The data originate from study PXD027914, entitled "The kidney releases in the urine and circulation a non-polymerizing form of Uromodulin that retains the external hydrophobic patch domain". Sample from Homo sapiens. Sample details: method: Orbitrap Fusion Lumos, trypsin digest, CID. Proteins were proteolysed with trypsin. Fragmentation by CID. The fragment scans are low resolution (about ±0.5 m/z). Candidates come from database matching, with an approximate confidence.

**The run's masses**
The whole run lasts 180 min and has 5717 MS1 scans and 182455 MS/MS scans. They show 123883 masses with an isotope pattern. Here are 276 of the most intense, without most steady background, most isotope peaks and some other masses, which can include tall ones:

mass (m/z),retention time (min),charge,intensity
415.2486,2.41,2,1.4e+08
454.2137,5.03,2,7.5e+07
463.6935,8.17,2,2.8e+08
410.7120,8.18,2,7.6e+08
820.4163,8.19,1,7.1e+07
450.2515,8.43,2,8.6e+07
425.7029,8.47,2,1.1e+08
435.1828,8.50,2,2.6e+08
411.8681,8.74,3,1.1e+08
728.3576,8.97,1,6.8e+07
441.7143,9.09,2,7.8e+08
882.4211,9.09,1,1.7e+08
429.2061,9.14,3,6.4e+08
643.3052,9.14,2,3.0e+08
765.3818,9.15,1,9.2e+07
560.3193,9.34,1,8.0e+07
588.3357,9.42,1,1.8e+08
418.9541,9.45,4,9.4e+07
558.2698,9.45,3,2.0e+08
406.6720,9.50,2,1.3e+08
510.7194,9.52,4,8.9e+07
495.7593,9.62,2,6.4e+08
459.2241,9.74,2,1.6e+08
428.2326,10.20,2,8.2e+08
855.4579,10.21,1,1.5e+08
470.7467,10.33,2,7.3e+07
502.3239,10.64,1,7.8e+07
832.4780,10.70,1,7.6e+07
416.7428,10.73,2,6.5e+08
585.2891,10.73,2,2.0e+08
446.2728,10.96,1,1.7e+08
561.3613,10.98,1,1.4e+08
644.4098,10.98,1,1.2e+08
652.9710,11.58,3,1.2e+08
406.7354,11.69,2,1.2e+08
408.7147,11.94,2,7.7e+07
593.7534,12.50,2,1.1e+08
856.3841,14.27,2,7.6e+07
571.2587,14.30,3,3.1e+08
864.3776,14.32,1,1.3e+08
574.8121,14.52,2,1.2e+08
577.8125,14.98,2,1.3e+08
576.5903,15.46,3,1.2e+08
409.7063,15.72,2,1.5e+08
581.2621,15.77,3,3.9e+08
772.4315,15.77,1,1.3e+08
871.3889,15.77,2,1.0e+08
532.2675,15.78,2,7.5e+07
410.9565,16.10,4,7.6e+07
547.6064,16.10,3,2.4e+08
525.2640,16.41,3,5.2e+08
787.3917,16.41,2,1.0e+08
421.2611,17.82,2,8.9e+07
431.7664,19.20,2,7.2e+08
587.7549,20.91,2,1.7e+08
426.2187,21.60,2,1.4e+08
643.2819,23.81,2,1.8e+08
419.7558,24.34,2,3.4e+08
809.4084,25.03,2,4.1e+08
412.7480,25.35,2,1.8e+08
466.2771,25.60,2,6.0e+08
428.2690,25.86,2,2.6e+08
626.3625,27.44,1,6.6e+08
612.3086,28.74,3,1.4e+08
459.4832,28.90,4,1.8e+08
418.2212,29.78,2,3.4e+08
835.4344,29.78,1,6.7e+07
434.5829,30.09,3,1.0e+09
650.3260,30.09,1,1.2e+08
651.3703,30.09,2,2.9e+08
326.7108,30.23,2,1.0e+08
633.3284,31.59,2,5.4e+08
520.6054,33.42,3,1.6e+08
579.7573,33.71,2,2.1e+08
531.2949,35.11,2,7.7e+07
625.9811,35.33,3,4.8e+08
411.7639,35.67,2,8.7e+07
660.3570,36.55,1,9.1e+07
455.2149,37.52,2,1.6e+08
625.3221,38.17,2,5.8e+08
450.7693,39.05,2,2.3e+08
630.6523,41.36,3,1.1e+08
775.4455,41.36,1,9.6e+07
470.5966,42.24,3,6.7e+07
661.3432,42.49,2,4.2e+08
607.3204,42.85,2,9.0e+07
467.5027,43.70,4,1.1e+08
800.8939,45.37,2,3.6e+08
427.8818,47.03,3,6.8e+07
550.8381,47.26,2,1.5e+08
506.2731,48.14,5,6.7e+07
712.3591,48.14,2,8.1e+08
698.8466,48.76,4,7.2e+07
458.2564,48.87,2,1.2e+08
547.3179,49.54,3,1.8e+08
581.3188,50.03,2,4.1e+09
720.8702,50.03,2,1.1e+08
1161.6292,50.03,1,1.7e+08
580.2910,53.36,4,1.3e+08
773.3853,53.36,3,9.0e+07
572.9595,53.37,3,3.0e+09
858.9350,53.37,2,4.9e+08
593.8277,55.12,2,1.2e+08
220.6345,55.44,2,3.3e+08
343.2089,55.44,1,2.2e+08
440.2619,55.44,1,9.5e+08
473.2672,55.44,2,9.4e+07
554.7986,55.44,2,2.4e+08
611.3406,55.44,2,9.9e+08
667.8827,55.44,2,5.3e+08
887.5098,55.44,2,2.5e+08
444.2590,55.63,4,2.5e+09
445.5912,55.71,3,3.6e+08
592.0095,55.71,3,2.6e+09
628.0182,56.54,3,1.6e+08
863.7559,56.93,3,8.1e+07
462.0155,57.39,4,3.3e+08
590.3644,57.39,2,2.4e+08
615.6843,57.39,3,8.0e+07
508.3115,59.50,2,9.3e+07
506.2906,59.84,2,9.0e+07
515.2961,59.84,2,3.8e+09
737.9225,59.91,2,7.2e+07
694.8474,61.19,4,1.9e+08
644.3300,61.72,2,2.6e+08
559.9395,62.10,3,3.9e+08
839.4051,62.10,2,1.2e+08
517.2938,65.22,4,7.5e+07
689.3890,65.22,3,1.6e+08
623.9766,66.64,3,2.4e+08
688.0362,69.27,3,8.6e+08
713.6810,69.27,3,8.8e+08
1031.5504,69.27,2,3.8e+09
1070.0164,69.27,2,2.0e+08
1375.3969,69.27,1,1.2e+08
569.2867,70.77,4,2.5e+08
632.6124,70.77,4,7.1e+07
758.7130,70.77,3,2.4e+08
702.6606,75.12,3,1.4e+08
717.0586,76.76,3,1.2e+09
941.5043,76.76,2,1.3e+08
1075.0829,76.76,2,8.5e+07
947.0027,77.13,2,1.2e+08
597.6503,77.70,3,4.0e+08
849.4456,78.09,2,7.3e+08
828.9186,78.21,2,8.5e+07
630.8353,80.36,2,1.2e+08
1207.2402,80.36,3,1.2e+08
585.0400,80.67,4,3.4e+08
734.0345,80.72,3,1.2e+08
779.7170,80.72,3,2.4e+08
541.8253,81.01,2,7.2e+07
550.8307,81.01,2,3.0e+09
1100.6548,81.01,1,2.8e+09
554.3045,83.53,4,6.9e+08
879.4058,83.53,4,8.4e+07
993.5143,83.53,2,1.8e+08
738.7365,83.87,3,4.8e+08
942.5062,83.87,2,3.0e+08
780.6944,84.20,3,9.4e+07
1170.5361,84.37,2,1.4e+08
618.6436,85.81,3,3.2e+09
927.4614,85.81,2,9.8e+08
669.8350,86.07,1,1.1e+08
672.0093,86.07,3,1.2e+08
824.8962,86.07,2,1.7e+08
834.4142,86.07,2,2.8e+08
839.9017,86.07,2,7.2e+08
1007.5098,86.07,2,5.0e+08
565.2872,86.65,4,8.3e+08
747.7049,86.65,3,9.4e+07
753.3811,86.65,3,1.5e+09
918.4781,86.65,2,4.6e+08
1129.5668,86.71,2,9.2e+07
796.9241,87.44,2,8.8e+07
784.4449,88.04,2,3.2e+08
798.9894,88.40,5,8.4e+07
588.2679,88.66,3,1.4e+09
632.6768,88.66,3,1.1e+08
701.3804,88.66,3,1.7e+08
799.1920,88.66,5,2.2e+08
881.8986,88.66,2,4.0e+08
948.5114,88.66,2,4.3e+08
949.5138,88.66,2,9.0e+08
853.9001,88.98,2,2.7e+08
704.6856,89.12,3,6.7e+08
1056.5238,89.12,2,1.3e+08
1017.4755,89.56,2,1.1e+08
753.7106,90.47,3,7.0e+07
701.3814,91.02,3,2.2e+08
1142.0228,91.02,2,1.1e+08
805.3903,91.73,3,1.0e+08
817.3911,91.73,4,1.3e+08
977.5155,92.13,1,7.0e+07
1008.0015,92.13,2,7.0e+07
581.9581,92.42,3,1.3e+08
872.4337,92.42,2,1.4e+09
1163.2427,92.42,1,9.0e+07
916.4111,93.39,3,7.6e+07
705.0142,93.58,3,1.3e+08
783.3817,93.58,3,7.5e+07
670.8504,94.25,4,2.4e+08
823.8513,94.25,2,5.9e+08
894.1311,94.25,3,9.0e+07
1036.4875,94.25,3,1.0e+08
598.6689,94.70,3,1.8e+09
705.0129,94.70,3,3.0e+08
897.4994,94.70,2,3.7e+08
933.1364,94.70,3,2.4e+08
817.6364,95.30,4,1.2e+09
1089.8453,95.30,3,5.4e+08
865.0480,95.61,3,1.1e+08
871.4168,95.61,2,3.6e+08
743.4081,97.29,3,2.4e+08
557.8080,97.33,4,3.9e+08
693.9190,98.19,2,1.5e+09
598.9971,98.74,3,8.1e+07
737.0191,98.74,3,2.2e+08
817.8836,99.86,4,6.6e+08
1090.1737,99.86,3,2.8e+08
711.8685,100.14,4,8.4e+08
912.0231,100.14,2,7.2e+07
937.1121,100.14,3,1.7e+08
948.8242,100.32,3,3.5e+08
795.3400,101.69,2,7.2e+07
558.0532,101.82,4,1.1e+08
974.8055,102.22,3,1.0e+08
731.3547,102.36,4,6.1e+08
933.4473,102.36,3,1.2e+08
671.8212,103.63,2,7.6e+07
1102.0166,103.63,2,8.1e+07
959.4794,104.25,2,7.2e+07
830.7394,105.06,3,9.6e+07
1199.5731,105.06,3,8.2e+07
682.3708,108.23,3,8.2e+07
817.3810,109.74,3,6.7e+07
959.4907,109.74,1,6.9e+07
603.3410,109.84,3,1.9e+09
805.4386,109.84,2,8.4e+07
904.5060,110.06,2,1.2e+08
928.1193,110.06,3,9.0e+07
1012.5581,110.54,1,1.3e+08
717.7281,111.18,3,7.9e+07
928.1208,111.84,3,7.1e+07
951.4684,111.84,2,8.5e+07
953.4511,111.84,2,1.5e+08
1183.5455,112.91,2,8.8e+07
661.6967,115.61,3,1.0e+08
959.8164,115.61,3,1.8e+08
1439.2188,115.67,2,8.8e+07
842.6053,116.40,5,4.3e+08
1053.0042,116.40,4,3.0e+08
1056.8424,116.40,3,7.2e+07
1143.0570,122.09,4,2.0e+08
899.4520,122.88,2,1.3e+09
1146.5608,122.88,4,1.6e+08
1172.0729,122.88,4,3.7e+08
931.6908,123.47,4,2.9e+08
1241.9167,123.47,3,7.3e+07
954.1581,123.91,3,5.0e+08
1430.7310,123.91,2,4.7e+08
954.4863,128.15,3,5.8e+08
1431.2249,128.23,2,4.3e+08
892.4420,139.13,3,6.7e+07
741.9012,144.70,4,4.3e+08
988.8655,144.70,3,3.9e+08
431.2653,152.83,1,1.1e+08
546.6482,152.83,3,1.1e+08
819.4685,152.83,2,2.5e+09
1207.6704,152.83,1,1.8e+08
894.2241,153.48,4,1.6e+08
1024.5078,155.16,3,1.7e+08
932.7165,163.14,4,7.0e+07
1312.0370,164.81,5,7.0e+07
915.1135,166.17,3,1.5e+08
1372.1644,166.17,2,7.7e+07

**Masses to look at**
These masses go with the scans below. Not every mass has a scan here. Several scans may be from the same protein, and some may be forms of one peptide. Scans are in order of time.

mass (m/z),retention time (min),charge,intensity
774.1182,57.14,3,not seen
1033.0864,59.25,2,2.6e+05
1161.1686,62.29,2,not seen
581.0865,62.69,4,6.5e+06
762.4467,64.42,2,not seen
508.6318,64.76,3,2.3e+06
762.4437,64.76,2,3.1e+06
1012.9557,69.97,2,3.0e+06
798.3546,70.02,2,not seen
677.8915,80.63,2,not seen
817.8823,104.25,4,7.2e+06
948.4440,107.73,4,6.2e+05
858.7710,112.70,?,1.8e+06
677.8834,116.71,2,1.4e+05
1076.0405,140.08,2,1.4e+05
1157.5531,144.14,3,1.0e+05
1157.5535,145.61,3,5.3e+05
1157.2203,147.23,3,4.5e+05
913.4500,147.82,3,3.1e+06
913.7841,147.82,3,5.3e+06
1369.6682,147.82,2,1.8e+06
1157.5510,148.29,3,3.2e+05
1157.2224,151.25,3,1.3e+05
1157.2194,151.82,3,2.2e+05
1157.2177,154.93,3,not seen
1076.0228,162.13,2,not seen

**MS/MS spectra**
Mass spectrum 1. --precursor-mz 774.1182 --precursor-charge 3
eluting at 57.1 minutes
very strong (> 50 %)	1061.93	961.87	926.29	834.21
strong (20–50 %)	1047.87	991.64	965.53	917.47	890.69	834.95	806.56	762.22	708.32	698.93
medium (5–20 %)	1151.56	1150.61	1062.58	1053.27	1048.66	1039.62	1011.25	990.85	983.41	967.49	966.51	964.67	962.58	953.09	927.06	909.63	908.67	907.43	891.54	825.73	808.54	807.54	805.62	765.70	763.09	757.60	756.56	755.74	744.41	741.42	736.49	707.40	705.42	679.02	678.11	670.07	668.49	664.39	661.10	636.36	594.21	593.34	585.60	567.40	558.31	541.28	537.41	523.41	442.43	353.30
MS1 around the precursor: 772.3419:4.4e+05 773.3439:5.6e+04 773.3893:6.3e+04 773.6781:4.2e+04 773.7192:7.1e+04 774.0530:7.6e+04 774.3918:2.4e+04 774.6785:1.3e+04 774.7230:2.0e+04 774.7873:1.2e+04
Putative IDs:
#1 VVTVAALGTNISIHKDEIGKVR (confidence 90%)
Source protein: IgGFc-binding protein (FCGBP, Q9Y6R7)
Explained peaks: y14++ at 805.62; y14+++ at 537.41; y15++ at 834.21; y16++ at 890.69; y16+++ at 594.21; y17++ at 926.29; y18++ at 961.87; y19++ at 1011.25; y20++ at 1061.93; y20+++ at 708.32; y21+++ at 741.42; b6 at 541.28; b11 at 1039.62; b6-H2O at 523.41; b7-H2O at 636.36

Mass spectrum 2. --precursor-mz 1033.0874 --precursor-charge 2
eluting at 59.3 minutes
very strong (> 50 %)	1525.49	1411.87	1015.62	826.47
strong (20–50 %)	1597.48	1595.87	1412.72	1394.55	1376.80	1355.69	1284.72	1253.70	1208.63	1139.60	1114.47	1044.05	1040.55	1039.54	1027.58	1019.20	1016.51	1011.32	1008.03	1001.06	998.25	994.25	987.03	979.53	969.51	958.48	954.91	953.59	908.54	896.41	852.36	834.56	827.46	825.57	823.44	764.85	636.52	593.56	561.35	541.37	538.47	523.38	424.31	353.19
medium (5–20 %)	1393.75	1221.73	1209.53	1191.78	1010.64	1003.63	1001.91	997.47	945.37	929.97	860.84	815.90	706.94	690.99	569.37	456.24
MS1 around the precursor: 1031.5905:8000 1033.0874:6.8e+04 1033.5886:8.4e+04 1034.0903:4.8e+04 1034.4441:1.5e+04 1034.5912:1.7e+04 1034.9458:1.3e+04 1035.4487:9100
Putative IDs:
#1 VVTVAALGTNISIHKDEIGK (confidence 90%)
Source protein: IgGFc-binding protein (FCGBP, Q9Y6R7)
Explained peaks: y5 at 561.35; y7 at 826.47; y10 at 1139.60; y11 at 1253.70; y13 at 1411.87; y15 at 1595.87; b6 at 541.37; b11 at 1039.54; b14 at 1376.80; y13-H2O at 1393.75; b6-H2O at 523.38; b7-H2O at 636.52; b10-H2O at 908.54; b13-H2O at 1221.73; b11 isotope at 1040.55; y13 isotope at 1412.72

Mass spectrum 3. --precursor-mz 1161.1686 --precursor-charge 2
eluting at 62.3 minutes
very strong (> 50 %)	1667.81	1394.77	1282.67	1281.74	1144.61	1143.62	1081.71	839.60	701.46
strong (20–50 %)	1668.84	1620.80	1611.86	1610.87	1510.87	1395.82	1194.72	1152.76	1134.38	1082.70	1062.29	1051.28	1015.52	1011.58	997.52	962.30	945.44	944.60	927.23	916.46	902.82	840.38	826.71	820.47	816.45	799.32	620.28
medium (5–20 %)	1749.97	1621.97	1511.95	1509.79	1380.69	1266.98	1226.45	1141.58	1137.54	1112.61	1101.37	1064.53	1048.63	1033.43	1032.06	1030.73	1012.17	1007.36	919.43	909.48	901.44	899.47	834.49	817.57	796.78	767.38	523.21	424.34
Against scan 1, the neutral mass is about 0.99 Da heavier. Shared peaks include scan 1's y15++, y18++, y19++ and y20++.
Putative IDs:
#1 VVTVAALGTN[+0.9840]ISIHKDEIGKVR (confidence 98%)
Source protein: IgGFc-binding protein (FCGBP, Q9Y6R7)
Explained peaks: y6 at 701.46; y7 at 816.45; y8 at 944.60; y9 at 1081.71; y10 at 1194.72; y11 at 1281.74; y12 at 1394.77; y13 at 1509.79; y14 at 1610.87; y15 at 1667.81; y15++ at 834.49; y18++ at 962.30; y19++ at 1011.58; y20++ at 1062.29; b16 at 1620.80; b17 at 1749.97; y9-NH3 at 1064.53; b10-H2O at 909.48; a10 at 899.47; y7 isotope at 817.57; y8 isotope at 945.44; y9 isotope at 1082.70; y11 isotope at 1282.67; y12 isotope at 1395.82; y14 isotope at 1611.86; b16 isotope at 1621.97; y15 isotope at 1668.84

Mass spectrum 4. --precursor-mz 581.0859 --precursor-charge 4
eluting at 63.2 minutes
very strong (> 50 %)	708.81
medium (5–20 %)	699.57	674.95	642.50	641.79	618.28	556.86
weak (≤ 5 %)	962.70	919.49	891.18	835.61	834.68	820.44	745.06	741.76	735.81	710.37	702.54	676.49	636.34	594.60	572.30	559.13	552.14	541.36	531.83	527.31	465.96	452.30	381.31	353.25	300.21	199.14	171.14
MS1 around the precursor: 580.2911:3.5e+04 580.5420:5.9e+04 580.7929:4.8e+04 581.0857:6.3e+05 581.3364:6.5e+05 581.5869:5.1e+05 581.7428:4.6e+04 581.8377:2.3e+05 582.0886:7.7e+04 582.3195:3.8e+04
Putative IDs:
#1 VVTVAALGTN[+0.9840]ISIHKDEIGKVR (confidence 45%)
Source protein: IgGFc-binding protein (FCGBP, Q9Y6R7), if the peptide is right
Explained peaks: y5 at 572.30; y15++ at 834.68; y15+++ at 556.86; y16+++ at 594.60; y17+++ at 618.28; y19+++ at 674.95; y20+++ at 708.81; y21+++ at 741.76; b2 at 199.14; a2 at 171.14; y11++ or y18+++ at 641.79

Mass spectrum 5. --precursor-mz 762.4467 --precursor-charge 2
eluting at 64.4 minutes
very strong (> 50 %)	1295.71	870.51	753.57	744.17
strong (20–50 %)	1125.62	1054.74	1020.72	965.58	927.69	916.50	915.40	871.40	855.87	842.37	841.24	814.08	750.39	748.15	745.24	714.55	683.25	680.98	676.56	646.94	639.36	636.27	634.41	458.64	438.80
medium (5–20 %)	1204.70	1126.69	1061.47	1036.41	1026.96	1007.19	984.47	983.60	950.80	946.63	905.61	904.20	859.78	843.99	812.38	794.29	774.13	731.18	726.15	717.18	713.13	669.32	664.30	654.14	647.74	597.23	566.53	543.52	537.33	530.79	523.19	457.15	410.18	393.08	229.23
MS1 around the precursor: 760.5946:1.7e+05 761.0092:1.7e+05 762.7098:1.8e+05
Putative IDs:
#1 VVTVAALGTN[+0.9840]ISIHK (confidence 90%)
Source protein: IgGFc-binding protein (FCGBP, Q9Y6R7)
Explained peaks: y5 at 597.23; y8 at 870.51; y9 at 983.60; y10 at 1054.74; y11 at 1125.62; y14++ at 713.13; b9 at 812.38; b10 at 927.69; y9-H2O at 965.58; p-H2O++ at 753.57; y8 isotope at 871.40; y11 isotope at 1126.69

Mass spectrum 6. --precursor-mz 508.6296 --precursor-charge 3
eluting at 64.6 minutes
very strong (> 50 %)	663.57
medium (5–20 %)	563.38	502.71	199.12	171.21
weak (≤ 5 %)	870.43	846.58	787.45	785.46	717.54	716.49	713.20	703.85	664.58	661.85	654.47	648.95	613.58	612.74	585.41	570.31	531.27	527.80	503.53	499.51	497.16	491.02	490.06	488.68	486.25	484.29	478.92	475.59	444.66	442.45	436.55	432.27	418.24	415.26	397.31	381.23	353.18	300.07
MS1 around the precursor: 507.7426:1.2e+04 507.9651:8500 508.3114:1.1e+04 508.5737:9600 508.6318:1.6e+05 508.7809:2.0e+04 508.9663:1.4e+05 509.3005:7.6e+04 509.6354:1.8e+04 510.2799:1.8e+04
Against scan 3, the neutral mass is about 797.46 Da lighter. Moved by the same mass, divided by the ion's charge: that scan's y18++ to 563.38 (y11++ here), y19++ to 612.74 (y12++ here), y20++ to 663.57 (y13++ here).
Putative IDs:
#1 VVTVAALGTN[+0.9840]ISIHK (confidence 90%)
Source protein: IgGFc-binding protein (FCGBP, Q9Y6R7)
Explained peaks: y11++ at 563.38; y12++ at 612.74; y13++ at 663.57; y14++ at 713.20; b2 at 199.12; b3 at 300.07; a2 at 171.21; p-H2O+++ at 502.71

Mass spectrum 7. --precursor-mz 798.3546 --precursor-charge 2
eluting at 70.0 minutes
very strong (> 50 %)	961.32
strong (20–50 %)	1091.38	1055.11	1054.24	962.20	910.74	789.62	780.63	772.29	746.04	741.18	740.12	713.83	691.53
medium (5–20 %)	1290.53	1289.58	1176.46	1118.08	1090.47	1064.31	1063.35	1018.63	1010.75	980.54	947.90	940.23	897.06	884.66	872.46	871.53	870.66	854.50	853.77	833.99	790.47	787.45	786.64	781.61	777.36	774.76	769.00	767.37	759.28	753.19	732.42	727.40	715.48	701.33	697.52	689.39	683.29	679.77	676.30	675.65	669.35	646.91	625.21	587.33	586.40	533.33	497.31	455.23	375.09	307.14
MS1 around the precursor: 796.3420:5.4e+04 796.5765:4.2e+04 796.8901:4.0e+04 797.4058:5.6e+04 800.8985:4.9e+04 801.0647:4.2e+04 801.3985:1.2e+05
Putative IDs:
#1 DVC[+57.0215]MGGGDRDILC[+57.0215]K (confidence 99%)
Source protein: IgGFc-binding protein (FCGBP, Q9Y6R7)
Explained peaks: y2 at 307.14; y4 at 533.33; y10 at 1090.47; y12++ at 691.53; y13++ at 741.18; b3 at 375.09; b10 at 1063.35; b11 at 1176.46; b12 at 1289.58; p-H2O++ at 789.62; b10 isotope at 1064.31; b12 isotope at 1290.53

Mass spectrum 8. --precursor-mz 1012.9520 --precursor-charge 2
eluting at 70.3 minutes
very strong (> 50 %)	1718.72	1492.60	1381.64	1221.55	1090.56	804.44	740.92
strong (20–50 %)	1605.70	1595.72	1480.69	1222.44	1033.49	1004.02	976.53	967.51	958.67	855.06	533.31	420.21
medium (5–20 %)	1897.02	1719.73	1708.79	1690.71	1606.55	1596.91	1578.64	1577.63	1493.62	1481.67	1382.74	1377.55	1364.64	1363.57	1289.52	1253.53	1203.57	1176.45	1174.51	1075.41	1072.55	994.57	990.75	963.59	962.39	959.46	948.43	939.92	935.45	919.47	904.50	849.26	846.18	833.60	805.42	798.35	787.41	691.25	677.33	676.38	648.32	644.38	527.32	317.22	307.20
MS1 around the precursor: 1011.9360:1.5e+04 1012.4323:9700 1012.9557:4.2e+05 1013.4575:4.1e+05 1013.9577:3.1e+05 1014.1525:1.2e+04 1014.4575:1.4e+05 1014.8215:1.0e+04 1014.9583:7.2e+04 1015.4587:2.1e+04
Relative to scan 7, the neutral mass is about 429.19 Da heavier. Recurring here: that scan's y2, y4, y10, y12++ and y13++. Moved by the same mass: that scan's b10 to 1492.60 (b14 here), b11 to 1605.70 (b15 here), b12 to 1718.72 (b16 here).
Putative IDs:
#1 GC[+57.0215]VLDVC[+57.0215]MGGGDRDILC[+57.0215]K (confidence 99%)
Source protein: IgGFc-binding protein (FCGBP, Q9Y6R7)
Explained peaks: y2 at 307.20; y3 at 420.21; y4 at 533.31; y5 at 648.32; y6 at 804.44; y7 at 919.47; y8 at 976.53; y9 at 1033.49; y10 at 1090.56; y11 at 1221.55; y12 at 1381.64; y12++ at 691.25; y13 at 1480.69; y13++ at 740.92; y14 at 1595.72; y14++ at 798.35; y15 at 1708.79; y15++ at 855.06; y16++ at 904.50; b3 at 317.22; b6 at 644.38; b8 at 935.45; b13 at 1377.55; b14 at 1492.60; b15 at 1605.70; b16 at 1718.72; b17++ at 939.92; y6-NH3 at 787.41; y10-H2O at 1072.55; y12-H2O at 1363.57; y12-NH3 at 1364.64; b5-H2O at 527.32; y11-H2O or b12-H2O at 1203.57; y14-H2O or a15 at 1577.63; p-H2O++ at 1004.02; y6 isotope at 805.42; y11 isotope at 1222.44; y12 isotope at 1382.74; y13 isotope at 1481.67; b14 isotope at 1493.62; y14 isotope at 1596.91; b15 isotope at 1606.55; b16 isotope at 1719.73

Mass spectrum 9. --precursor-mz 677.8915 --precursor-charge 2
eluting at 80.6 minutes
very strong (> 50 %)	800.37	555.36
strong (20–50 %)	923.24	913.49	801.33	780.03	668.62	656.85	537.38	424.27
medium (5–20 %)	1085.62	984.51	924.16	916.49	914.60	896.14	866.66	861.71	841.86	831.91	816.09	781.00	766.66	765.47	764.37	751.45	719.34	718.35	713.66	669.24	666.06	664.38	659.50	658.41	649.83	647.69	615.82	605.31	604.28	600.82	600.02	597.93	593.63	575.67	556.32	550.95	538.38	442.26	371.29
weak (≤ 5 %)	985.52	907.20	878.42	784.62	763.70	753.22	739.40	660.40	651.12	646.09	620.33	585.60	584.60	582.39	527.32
Putative IDs:
#1 GVLTALPVSVADGR (confidence 99%)
Source protein: IgGFc-binding protein (FCGBP, Q9Y6R7)
Explained peaks: y6 at 604.28; y8 at 800.37; y9 at 913.49; y10 at 984.51; y11 at 1085.62; y12++ at 600.02; b4 at 371.29; b5 at 442.26; b6 at 555.36; b8 at 751.45; b5-H2O at 424.27; b6-H2O at 537.38; a6 at 527.32; p-H2O++ at 668.62; b6-H2O isotope at 538.38; b6 isotope at 556.32; y8 isotope at 801.33; y9 isotope at 914.60; y10 isotope at 985.52

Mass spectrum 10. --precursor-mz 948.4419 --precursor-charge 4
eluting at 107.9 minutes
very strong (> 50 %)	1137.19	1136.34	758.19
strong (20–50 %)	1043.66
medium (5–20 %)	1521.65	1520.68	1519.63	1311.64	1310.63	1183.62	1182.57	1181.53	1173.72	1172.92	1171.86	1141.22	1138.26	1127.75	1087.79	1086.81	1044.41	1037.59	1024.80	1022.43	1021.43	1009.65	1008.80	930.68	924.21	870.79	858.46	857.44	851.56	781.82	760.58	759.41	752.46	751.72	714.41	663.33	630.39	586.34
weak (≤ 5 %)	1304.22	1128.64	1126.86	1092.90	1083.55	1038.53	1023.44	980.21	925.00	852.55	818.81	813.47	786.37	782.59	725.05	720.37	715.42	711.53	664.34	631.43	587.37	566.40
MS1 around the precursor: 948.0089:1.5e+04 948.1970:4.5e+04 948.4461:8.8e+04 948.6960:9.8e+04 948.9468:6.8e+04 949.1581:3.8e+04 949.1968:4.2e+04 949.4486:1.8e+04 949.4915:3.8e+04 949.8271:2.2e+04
Putative IDs:
#1 LEQYEGPGFC[+57.0215]GPLAPGTGGPFTTC[+57.0215]HAHVPPESFFK with an M+1 precursor (confidence 75%)
Source protein: IgGFc-binding protein (FCGBP, Q9Y6R7), if the peptide is right
Explained peaks: y7 at 851.56; y17++ at 980.21; y18++ at 1008.80; y21++ at 1136.34; y21+++ at 758.19; y22++ at 1171.86; y22+++ at 781.82; y26+++ at 924.21; b5 at 663.33; b6 at 720.37; b9 at 1021.43; b10 at 1181.53; b14 at 1519.63; b14++ at 760.58; b8-NH3 at 857.44; b5 isotope at 664.34; y7 isotope at 852.55

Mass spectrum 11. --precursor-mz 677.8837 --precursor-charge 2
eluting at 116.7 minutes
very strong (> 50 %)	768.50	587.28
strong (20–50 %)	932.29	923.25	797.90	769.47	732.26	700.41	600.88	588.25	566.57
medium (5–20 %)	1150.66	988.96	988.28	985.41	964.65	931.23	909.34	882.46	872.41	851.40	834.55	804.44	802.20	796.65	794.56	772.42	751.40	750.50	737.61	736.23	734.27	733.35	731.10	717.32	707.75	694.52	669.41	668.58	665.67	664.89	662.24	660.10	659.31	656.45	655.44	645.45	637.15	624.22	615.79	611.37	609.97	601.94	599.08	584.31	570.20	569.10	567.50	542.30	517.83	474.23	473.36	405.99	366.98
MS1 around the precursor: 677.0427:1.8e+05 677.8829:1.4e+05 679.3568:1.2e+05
Putative IDs:
#1 VNGVLTALPVSVAD (confidence 99%)
Source protein: IgGFc-binding protein (FCGBP, Q9Y6R7)
Explained peaks: y6 at 587.28; y7 at 700.41; y9 at 872.41; y10 at 985.41; b6 at 584.31; b7 at 655.44; b8 at 768.50; b10 at 964.65; b12 at 1150.66; b8-H2O at 750.50; b8-NH3 at 751.40; y6 isotope at 588.25; b7 isotope at 656.45; b8 isotope at 769.47

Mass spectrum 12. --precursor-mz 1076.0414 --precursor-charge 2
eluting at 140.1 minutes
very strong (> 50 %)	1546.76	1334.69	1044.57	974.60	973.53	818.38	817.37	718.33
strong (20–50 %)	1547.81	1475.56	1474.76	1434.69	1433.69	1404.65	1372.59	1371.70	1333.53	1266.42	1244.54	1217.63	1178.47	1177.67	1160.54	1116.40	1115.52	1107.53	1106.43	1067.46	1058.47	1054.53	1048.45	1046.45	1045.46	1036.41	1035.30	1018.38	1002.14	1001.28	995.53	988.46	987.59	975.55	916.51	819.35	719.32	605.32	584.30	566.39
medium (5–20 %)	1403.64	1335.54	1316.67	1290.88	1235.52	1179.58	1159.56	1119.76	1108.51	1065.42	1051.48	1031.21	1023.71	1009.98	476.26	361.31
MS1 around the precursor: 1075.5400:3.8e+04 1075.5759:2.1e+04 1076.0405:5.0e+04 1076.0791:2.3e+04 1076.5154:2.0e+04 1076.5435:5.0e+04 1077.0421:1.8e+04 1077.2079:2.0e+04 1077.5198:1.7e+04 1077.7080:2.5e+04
Putative IDs:
#1 ALASYVAAC[+57.0215]Q[+0.9840]AAGVVIEDWR (confidence 85%)
Source protein: IgGFc-binding protein (FCGBP, Q9Y6R7)
Explained peaks: y2 at 361.31; y3 at 476.26; y5 at 718.33; y6 at 817.37; y7 at 916.51; y8 at 973.53; y9 at 1044.57; y10 at 1115.52; y11 at 1244.54; y12 at 1404.65; y13 at 1475.56; y14 at 1546.76; b11 at 1107.53; b12 at 1178.47; b13 at 1235.52; b14 at 1334.69; b15 at 1433.69; b10-H2O at 1018.38; b12-H2O at 1160.54; b13-H2O at 1217.63; b14-H2O at 1316.67; b6 or y4 at 605.32; p-H2O++ at 1067.46; y9 isotope at 1045.46; b11 isotope at 1108.51; y10 isotope at 1116.40; b12 isotope at 1179.58; b14 isotope at 1335.54; b15 isotope at 1434.69; y14 isotope at 1547.81

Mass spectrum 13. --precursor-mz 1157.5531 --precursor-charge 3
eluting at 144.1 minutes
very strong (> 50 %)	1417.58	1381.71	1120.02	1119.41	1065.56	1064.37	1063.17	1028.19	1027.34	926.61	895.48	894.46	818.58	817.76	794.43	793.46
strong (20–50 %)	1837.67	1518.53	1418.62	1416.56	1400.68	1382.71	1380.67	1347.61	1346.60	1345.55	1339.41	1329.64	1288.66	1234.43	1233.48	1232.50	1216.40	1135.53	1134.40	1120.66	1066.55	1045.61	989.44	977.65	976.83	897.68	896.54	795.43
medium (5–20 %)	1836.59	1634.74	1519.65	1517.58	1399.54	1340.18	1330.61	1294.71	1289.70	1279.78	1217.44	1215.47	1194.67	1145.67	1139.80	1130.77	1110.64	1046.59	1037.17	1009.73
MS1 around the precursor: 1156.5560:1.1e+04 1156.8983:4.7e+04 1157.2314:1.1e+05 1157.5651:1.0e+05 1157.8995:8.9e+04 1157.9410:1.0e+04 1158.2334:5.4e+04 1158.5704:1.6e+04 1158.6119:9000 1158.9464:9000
Putative IDs:
#1 FDFQGTC[+57.0215]N[+0.9840]YVLATTGC[+57.0215]PGVSTQ[+0.9840]GLTPFTVTTK (confidence 45%)
#2 FDFQ[+0.9840]GTC[+57.0215]NYVLATTGC[+57.0215]PGVSTQ[+0.9840]GLTPFTVTTK (confidence 35%)
Source protein: IgGFc-binding protein (FCGBP, Q9Y6R7), if the peptide is right
Explained peaks for the first candidate: y7 at 793.46; y8 at 894.46; y12 at 1294.71; y13 at 1381.71; y16 at 1634.74; y16++ at 817.76; y18++ at 926.61; y19++ at 976.83; y20++ at 1027.34; y21++ at 1063.17; y22++ at 1119.41; b9 at 1134.40; b10 at 1233.48; b11 at 1346.60; b12 at 1417.58; b13 at 1518.53; b16 at 1836.59; b19++ at 1045.61; b21++ at 1139.80; b23++ at 1232.50; y22-H2O++ at 1110.64; b10-H2O at 1215.47; b10-NH3 at 1216.40; b12-H2O at 1399.54; b9 isotope at 1135.53; b10-NH3 isotope at 1217.44; b10 isotope at 1234.43; b11 isotope at 1347.61; y13 isotope at 1382.71; b12 isotope at 1418.62; b13 isotope at 1519.65; b16 isotope at 1837.67

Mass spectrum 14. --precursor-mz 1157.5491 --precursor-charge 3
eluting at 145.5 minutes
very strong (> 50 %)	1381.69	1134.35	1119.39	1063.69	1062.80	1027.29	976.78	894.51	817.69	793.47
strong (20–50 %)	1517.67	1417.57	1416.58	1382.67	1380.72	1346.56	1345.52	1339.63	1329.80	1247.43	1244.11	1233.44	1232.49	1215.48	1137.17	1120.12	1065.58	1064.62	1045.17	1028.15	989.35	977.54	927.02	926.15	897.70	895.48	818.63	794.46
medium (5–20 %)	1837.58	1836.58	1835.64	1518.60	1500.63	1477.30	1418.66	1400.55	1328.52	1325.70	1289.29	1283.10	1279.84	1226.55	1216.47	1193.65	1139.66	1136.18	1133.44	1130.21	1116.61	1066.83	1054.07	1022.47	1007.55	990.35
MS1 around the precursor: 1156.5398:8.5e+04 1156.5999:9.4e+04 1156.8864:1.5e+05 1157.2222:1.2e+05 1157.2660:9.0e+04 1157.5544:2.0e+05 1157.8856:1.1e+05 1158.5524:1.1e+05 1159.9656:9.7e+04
Putative IDs:
#1 FDFQGTC[+57.0215]N[+0.9840]YVLATTGC[+57.0215]PGVSTQ[+0.9840]GLTPFTVTTK (confidence 50%)
#2 FDFQ[+0.9840]GTC[+57.0215]NYVLATTGC[+57.0215]PGVSTQ[+0.9840]GLTPFTVTTK (confidence 30%)
Source protein: IgGFc-binding protein (FCGBP, Q9Y6R7), if the peptide is right
Explained peaks for the first candidate: y7 at 793.47; y8 at 894.51; y9 at 1007.55; y10 at 1064.62; y11 at 1193.65; y13 at 1381.69; y16++ at 817.69; y19++ at 976.78; y20++ at 1027.29; y21++ at 1062.80; y22++ at 1119.39; b9 at 1134.35; b10 at 1233.44; b12 at 1417.57; b21++ at 1139.66; b23++ at 1232.49; b24++ at 1289.29; b25++ at 1339.63; y21-H2O++ at 1054.07; b10-H2O at 1215.48; b11-H2O at 1328.52; b12-NH3 at 1400.55; b13-H2O at 1500.63; y7 isotope at 794.46; y8 isotope at 895.48; y13 isotope at 1382.67; b12 isotope at 1418.66

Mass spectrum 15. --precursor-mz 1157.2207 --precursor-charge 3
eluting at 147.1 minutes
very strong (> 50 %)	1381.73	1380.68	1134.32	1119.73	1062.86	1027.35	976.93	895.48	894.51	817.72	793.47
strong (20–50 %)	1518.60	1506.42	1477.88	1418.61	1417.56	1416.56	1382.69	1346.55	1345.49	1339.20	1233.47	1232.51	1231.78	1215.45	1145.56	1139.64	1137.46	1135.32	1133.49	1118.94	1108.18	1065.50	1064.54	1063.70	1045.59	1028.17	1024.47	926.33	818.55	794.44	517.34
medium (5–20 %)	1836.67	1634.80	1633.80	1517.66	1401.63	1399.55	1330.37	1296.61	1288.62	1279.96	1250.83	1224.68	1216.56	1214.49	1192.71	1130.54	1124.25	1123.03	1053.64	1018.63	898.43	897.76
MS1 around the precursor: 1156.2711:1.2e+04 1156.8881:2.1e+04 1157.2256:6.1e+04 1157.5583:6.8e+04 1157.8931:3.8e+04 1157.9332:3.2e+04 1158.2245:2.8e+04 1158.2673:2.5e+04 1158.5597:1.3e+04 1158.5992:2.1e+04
Putative IDs:
#1 FDFQGTC[+57.0215]N[+0.9840]YVLATTGC[+57.0215]PGVSTQGLTPFTVTTK (confidence 25%)
#2 FDFQ[+0.9840]GTC[+57.0215]NYVLATTGC[+57.0215]PGVSTQGLTPFTVTTK (confidence 20%)
#3 FDFQGTC[+57.0215]NYVLATTGC[+57.0215]PGVSTQ[+0.9840]GLTPFTVTTK (confidence 5%)
Source protein: IgGFc-binding protein (FCGBP, Q9Y6R7), if the peptide is right
Explained peaks for the first candidate: y7 at 793.47; y8 at 894.51; y10 at 1064.54; y11 at 1192.71; y13 at 1380.68; y16 at 1633.80; y16++ at 817.72; y17++ at 897.76; y18++ at 926.33; y19++ at 976.93; y20++ at 1027.35; y21++ at 1062.86; y22++ at 1118.94; b9 at 1134.32; b12 at 1417.56; b13 at 1518.60; b16 at 1836.67; b19++ at 1045.59; b21++ at 1139.64; b23++ at 1232.51; b24++ at 1288.62; b25++ at 1339.20; y21-H2O++ at 1053.64; b10-H2O at 1215.45; b12-H2O at 1399.55; b21-H2O++ at 1130.54; y7 isotope at 794.44; y8 isotope at 895.48; b9 isotope at 1135.32; b10-H2O isotope at 1216.56; y13 isotope at 1381.73; b12 isotope at 1418.61; y16 isotope at 1634.80

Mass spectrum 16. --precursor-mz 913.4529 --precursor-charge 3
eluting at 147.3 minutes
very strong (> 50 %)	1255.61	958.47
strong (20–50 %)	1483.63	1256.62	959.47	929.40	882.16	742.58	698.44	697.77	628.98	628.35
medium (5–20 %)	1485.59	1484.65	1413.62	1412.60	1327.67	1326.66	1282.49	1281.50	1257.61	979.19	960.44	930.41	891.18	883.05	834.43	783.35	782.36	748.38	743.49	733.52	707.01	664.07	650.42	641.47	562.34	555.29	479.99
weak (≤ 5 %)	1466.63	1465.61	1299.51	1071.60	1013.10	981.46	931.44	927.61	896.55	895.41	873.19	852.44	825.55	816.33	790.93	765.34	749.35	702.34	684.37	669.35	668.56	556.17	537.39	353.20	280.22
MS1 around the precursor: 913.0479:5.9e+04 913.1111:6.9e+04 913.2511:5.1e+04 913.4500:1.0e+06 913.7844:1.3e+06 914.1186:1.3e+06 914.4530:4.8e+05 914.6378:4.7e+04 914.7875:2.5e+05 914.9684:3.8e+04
Putative IDs:
#1 NPNNDQVFPN[+0.9840]GTLAPSIPIWGGSWR (confidence 75%)
#2 NPNNDQ[+0.9840]VFPNGTLAPSIPIWGGSWR (confidence 5%)
Source protein: IgGFc-binding protein (FCGBP, Q9Y6R7), if the peptide is right
Explained peaks for the first candidate: y5 at 562.34; y6 at 748.38; y8 at 958.47; y9 at 1071.60; y11 at 1255.61; y11++ at 628.35; y12 at 1326.66; y12++ at 664.07; y18++ at 979.19; b5 at 555.29; b7 at 782.36; b8 at 929.40; b12 at 1299.51; b12++ at 650.42; b13 at 1412.60; b13++ at 707.01; b14 at 1483.63; b14++ at 742.58; b16++ at 834.43; b7-NH3 at 765.34; b12-H2O at 1281.50; b12-H2O++ at 641.47; b13-H2O++ at 697.77; b14-H2O at 1465.61; b14-NH3 at 1466.63; b14-H2O++ at 733.52; b16-H2O++ at 825.55; b17-H2O++ at 882.16; b5 isotope at 556.17; y6 isotope at 749.35; b7 isotope at 783.35; b8 isotope at 930.41; y8 isotope at 959.47; y11 isotope at 1256.62; y12 isotope at 1327.67; b13 isotope at 1413.62; b14 isotope at 1484.65

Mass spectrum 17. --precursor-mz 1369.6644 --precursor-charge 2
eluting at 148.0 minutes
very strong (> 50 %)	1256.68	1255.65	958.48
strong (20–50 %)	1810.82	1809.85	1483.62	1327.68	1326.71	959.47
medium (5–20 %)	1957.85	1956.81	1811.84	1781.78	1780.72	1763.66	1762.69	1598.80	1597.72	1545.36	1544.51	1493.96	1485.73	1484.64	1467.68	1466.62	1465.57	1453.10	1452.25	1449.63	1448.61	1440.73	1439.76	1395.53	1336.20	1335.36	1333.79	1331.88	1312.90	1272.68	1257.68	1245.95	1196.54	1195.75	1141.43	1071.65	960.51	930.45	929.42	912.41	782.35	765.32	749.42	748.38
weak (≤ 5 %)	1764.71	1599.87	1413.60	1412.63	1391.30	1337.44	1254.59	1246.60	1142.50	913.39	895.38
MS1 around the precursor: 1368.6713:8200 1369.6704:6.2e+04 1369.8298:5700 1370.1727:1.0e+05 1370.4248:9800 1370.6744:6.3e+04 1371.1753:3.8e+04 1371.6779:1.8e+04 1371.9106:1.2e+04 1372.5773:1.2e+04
Putative IDs:
#1 NPNNDQVFPN[+0.9840]GTLAPSIPIWGGSWR (confidence 85%)
Source protein: IgGFc-binding protein (FCGBP, Q9Y6R7)
Explained peaks: y6 at 748.38; y8 at 958.48; y9 at 1071.65; y11 at 1255.65; y12 at 1326.71; y13 at 1439.76; y15 at 1597.72; y17 at 1809.85; y24++ at 1312.90; b7 at 782.35; b8 at 929.42; b10 at 1141.43; b13 at 1412.63; b14 at 1483.62; b17 at 1780.72; b7-NH3 at 765.32; b8-NH3 at 912.41; b13-NH3 at 1395.53; b14-H2O at 1465.57; b14-NH3 at 1466.62; y6 isotope at 749.42; b8-NH3 isotope at 913.39; b8 isotope at 930.45; y8 isotope at 959.47; b10 isotope at 1142.50; y11 isotope at 1256.68; y12 isotope at 1327.68; b13 isotope at 1413.60; y13 isotope at 1440.73; b14-NH3 isotope at 1467.68; b14 isotope at 1484.64; y15 isotope at 1598.80; b17 isotope at 1781.78; y17 isotope at 1810.82

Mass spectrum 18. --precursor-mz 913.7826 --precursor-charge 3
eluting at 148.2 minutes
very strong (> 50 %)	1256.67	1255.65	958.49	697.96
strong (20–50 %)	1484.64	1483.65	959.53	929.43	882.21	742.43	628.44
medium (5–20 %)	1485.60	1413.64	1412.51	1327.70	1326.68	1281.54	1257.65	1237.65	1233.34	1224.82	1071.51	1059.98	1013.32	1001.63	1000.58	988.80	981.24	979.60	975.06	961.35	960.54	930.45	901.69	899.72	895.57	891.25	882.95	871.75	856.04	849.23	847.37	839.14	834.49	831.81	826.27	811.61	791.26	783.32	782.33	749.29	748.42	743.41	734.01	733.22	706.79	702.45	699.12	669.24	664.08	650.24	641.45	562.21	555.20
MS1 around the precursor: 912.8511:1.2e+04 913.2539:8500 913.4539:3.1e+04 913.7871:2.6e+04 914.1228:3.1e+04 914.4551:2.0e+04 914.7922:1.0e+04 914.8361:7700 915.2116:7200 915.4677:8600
Putative IDs:
#1 NPNNDQVFPN[+0.9840]GTLAPSIPIWGGSWR with an M+1 precursor (confidence 85%)
Source protein: IgGFc-binding protein (FCGBP, Q9Y6R7)
Explained peaks: y5 at 562.21; y6 at 748.42; y8 at 958.49; y9 at 1071.51; y11 at 1255.65; y11++ at 628.44; y12 at 1326.68; y12++ at 664.08; b5 at 555.20; b7 at 782.33; b8 at 929.43; b12++ at 650.24; b13 at 1412.51; b13++ at 706.79; b14 at 1483.65; b14++ at 742.43; b16++ at 834.49; b17++ at 891.25; y11-H2O at 1237.65; b12-H2O at 1281.54; b12-H2O++ at 641.45; b13-H2O++ at 697.96; b17-H2O++ at 882.21; y6 isotope at 749.29; b7 isotope at 783.32; b8 isotope at 930.45; y8 isotope at 959.53; y11 isotope at 1256.67; y12 isotope at 1327.70; b13 isotope at 1413.64; b14 isotope at 1484.64

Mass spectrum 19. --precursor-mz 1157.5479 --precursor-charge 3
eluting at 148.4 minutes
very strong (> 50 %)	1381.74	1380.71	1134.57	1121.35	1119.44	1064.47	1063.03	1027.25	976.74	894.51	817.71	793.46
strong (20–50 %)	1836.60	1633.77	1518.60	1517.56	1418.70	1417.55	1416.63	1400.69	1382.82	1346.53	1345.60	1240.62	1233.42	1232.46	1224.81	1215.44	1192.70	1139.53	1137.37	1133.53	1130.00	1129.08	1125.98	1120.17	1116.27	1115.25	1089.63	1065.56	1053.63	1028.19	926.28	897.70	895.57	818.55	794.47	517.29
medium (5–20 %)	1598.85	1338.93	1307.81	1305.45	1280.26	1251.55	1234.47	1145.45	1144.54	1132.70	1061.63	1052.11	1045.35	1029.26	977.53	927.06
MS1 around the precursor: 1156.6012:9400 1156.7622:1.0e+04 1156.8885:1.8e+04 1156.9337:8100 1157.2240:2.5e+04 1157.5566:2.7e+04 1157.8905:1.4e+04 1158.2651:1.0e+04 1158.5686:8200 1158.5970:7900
Putative IDs:
#1 FDFQ[+0.9840]GTC[+57.0215]NYVLATTGC[+57.0215]PGVSTQGLTPFTVTTK with an M+1 precursor (confidence 80%)
#2 FDFQGTC[+57.0215]N[+0.9840]YVLATTGC[+57.0215]PGVSTQ[+0.9840]GLTPFTVTTK (confidence 5%)
Source protein: IgGFc-binding protein (FCGBP, Q9Y6R7)
Explained peaks for the first candidate: y7 at 793.46; y8 at 894.51; y10 at 1064.47; y11 at 1192.70; y13 at 1380.71; y16 at 1633.77; y16++ at 817.71; y17++ at 897.70; y18++ at 926.28; y19++ at 976.74; y20++ at 1027.25; y21++ at 1063.03; y22++ at 1119.44; b10 at 1233.42; b12 at 1417.55; b13 at 1518.60; b16 at 1836.60; b19++ at 1045.35; b21++ at 1139.53; b23++ at 1232.46; b25++ at 1338.93; y21-H2O++ at 1053.63; b10-H2O at 1215.44; y7 isotope at 794.47; y8 isotope at 895.57; y10 isotope at 1065.56; b10 isotope at 1234.47; y13 isotope at 1381.74; b12 isotope at 1418.70

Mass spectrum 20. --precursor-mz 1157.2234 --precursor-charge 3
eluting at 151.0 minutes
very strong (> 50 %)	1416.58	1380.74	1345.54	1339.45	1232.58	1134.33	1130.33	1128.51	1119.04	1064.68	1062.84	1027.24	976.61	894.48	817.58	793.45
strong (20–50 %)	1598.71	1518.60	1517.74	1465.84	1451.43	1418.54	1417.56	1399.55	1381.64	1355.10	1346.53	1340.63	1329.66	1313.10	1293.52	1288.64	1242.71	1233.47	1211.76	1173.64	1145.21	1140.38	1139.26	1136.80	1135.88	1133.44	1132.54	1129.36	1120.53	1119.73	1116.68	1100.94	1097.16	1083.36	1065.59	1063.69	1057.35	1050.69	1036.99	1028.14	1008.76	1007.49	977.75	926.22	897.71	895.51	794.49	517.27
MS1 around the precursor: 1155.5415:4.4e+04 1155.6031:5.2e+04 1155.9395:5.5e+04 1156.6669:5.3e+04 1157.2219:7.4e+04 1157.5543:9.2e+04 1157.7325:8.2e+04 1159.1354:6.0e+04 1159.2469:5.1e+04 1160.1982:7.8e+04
Putative IDs:
#1 FDFQGTC[+57.0215]NYVLATTGC[+57.0215]PGVSTQGLTPFTVTTK with an M+1 precursor (confidence 55%)
#2 FDFQGTC[+57.0215]N[+0.9840]YVLATTGC[+57.0215]PGVSTQGLTPFTVTTK (confidence 20%)
#3 FDFQ[+0.9840]GTC[+57.0215]NYVLATTGC[+57.0215]PGVSTQGLTPFTVTTK (confidence 15%)
Source protein: IgGFc-binding protein (FCGBP, Q9Y6R7)
Explained peaks for the first candidate: y7 at 793.45; y8 at 894.48; y9 at 1007.49; y10 at 1064.68; y13 at 1380.74; y16++ at 817.58; y17++ at 897.71; y18++ at 926.22; y19++ at 976.61; y20++ at 1027.24; y21++ at 1062.84; y22++ at 1119.04; b9 at 1133.44; b10 at 1232.58; b11 at 1345.54; b12 at 1416.58; b13 at 1517.74; b21++ at 1139.26; b12-NH3 at 1399.55; b25-H2O++ at 1329.66; y7 isotope at 794.49; y8 isotope at 895.51; y10 isotope at 1065.59; b10 isotope at 1233.47; b11 isotope at 1346.53; y13 isotope at 1381.64; b12 isotope at 1417.56; b13 isotope at 1518.60

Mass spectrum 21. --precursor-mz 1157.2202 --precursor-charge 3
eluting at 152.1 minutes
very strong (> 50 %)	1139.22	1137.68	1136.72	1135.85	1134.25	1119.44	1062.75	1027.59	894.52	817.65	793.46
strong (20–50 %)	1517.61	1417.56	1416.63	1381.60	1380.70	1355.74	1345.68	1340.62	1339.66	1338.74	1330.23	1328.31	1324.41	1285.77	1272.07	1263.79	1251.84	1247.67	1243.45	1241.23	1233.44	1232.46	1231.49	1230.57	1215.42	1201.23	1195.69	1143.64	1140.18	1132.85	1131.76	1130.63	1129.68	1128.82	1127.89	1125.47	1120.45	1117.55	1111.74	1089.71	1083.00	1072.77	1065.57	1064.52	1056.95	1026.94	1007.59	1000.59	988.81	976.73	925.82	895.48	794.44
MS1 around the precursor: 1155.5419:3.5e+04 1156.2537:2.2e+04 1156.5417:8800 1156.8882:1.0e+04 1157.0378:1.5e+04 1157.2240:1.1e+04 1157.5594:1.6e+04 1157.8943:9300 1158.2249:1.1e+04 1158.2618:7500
Putative IDs:
#1 FDFQGTC[+57.0215]NYVLATTGC[+57.0215]PGVSTQGLTPFTVTTK with an M+1 precursor (confidence 85%)
Source protein: IgGFc-binding protein (FCGBP, Q9Y6R7)
Explained peaks: y7 at 793.46; y8 at 894.52; y9 at 1007.59; y10 at 1064.52; y13 at 1380.70; y16++ at 817.65; y19++ at 976.73; y20++ at 1026.94; y21++ at 1062.75; y22++ at 1119.44; b10 at 1232.46; b11 at 1345.68; b12 at 1416.63; b13 at 1517.61; b21++ at 1139.22; b25++ at 1338.74; b10-NH3 at 1215.42; y7 isotope at 794.44; y8 isotope at 895.48; y13 isotope at 1381.60; b12 isotope at 1417.56

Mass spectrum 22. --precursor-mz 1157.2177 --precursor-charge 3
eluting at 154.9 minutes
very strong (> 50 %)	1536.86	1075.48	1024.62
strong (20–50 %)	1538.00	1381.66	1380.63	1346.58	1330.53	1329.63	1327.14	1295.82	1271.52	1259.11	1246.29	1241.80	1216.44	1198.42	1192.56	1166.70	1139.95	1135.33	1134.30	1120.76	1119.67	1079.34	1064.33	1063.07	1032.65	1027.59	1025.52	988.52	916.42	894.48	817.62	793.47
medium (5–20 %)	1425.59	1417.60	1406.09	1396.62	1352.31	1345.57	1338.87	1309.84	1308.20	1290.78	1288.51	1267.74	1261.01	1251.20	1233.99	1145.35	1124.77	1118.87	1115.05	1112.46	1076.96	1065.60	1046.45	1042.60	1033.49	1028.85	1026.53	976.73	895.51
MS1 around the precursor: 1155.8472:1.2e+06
Putative IDs:
#1 FDFQGTC[+57.0215]N[+0.9840]YVLATTGC[+57.0215]PGVSTQGLTPFTVTTK (confidence 40%)
#2 FDFQ[+0.9840]GTC[+57.0215]NYVLATTGC[+57.0215]PGVSTQGLTPFTVTTK (confidence 30%)
#3 FDFQGTC[+57.0215]NYVLATTGC[+57.0215]PGVSTQ[+0.9840]GLTPFTVTTK (confidence 5%)
Source protein: IgGFc-binding protein (FCGBP, Q9Y6R7), if the peptide is right
Explained peaks for the first candidate: y7 at 793.47; y8 at 894.48; y11 at 1192.56; y13 at 1380.63; y15 at 1536.86; y16++ at 817.62; y19++ at 976.73; b9 at 1134.30; b11 at 1346.58; b12 at 1417.60; b24++ at 1288.51; b10-NH3 at 1216.44; y8 isotope at 895.51; b9 isotope at 1135.33; y13 isotope at 1381.66; y15 isotope at 1538.00

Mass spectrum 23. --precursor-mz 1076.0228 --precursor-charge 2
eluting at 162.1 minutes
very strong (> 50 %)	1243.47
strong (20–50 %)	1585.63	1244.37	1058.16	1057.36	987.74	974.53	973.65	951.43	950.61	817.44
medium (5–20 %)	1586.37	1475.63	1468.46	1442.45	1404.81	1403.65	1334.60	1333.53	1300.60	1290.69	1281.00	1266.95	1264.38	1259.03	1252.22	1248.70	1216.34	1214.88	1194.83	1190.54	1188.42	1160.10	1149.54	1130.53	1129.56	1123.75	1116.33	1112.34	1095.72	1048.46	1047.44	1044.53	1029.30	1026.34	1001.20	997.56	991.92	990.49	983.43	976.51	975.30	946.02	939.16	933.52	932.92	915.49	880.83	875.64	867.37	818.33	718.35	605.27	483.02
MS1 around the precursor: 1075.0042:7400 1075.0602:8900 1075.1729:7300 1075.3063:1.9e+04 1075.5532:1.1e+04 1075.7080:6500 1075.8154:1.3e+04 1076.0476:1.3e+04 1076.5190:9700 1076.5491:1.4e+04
Same precursor as scan 12, but 22 min later. Recurring here: that scan's b14, y5, y6, y8, y9 and y13.
Putative IDs:
#1 ALASYVAAC[+57.0215]Q[+0.9840]AAGVVIEDWR (confidence 50%)
#2 ALASYVAAC[+57.0215]QAAGVVIEDWR with an M+1 precursor (confidence 5%)
Source protein: IgGFc-binding protein (FCGBP, Q9Y6R7), if the peptide is right
Explained peaks for the first candidate: y5 at 718.35; y6 at 817.44; y8 at 973.65; y9 at 1044.53; y13 at 1475.63; b14 at 1334.60; y4 or b6 at 605.27; y6 isotope at 818.33

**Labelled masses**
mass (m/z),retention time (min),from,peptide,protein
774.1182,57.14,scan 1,VVTVAALGTNISIHKDEIGKVR,FCGBP
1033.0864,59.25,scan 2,VVTVAALGTNISIHKDEIGK,FCGBP
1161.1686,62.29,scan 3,VVTVAALGTN[+0.9840]ISIHKDEIGKVR,FCGBP
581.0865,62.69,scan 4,VVTVAALGTN[+0.9840]ISIHKDEIGKVR (only a guess),"FCGBP, if the peptide is right"
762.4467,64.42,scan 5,VVTVAALGTN[+0.9840]ISIHK,FCGBP
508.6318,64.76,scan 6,VVTVAALGTN[+0.9840]ISIHK,FCGBP
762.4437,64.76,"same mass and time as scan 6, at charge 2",VVTVAALGTN[+0.9840]ISIHK,FCGBP
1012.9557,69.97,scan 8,GC[+57.0215]VLDVC[+57.0215]MGGGDRDILC[+57.0215]K,FCGBP
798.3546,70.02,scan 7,DVC[+57.0215]MGGGDRDILC[+57.0215]K,FCGBP
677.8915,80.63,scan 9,GVLTALPVSVADGR,FCGBP
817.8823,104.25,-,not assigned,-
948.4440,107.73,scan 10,LEQYEGPGFC[+57.0215]GPLAPGTGGPFTTC[+57.0215]HAHVPPESFFK with an M+1 precursor (uncertain),"FCGBP, if the peptide is right"
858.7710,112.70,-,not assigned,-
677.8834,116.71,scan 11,VNGVLTALPVSVAD,FCGBP
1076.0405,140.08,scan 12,ALASYVAAC[+57.0215]Q[+0.9840]AAGVVIEDWR,FCGBP
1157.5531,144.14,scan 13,FDFQGTC[+57.0215]N[+0.9840]YVLATTGC[+57.0215]PGVSTQ[+0.9840]GLTPFTVTTK (only a guess),"FCGBP, if the peptide is right"
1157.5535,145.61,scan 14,FDFQGTC[+57.0215]N[+0.9840]YVLATTGC[+57.0215]PGVSTQ[+0.9840]GLTPFTVTTK (only a guess),"FCGBP, if the peptide is right"
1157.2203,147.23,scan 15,FDFQGTC[+57.0215]N[+0.9840]YVLATTGC[+57.0215]PGVSTQGLTPFTVTTK (only a guess),"FCGBP, if the peptide is right"
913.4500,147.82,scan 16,NPNNDQVFPN[+0.9840]GTLAPSIPIWGGSWR (uncertain),"FCGBP, if the peptide is right"
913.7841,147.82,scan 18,NPNNDQVFPN[+0.9840]GTLAPSIPIWGGSWR with an M+1 precursor,FCGBP
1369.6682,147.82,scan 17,NPNNDQVFPN[+0.9840]GTLAPSIPIWGGSWR,FCGBP
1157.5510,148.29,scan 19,FDFQ[+0.9840]GTC[+57.0215]NYVLATTGC[+57.0215]PGVSTQGLTPFTVTTK with an M+1 precursor (modification uncertain),FCGBP
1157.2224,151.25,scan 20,FDFQGTC[+57.0215]NYVLATTGC[+57.0215]PGVSTQGLTPFTVTTK with an M+1 precursor (modification uncertain),FCGBP
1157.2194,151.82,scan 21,FDFQGTC[+57.0215]NYVLATTGC[+57.0215]PGVSTQGLTPFTVTTK with an M+1 precursor,FCGBP
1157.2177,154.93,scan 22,FDFQGTC[+57.0215]N[+0.9840]YVLATTGC[+57.0215]PGVSTQGLTPFTVTTK (only a guess),"FCGBP, if the peptide is right"
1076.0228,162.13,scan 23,ALASYVAAC[+57.0215]Q[+0.9840]AAGVVIEDWR (uncertain),"FCGBP, if the peptide is right"

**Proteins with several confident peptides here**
- Scans 1, 2, 3, 5, 6, 7, 8, 9, 11, 12, 17, 18, 19, 20 and 21: 10 peptides of IgGFc-binding protein (FCGBP, Q9Y6R7). These scans cover residues 1689-1720, 1734-1771, 1821-1845 and 1904-1941 of its 5405 residues. Scans 4, 10, 13, 14, 15, 16, 22 and 23 may belong here too.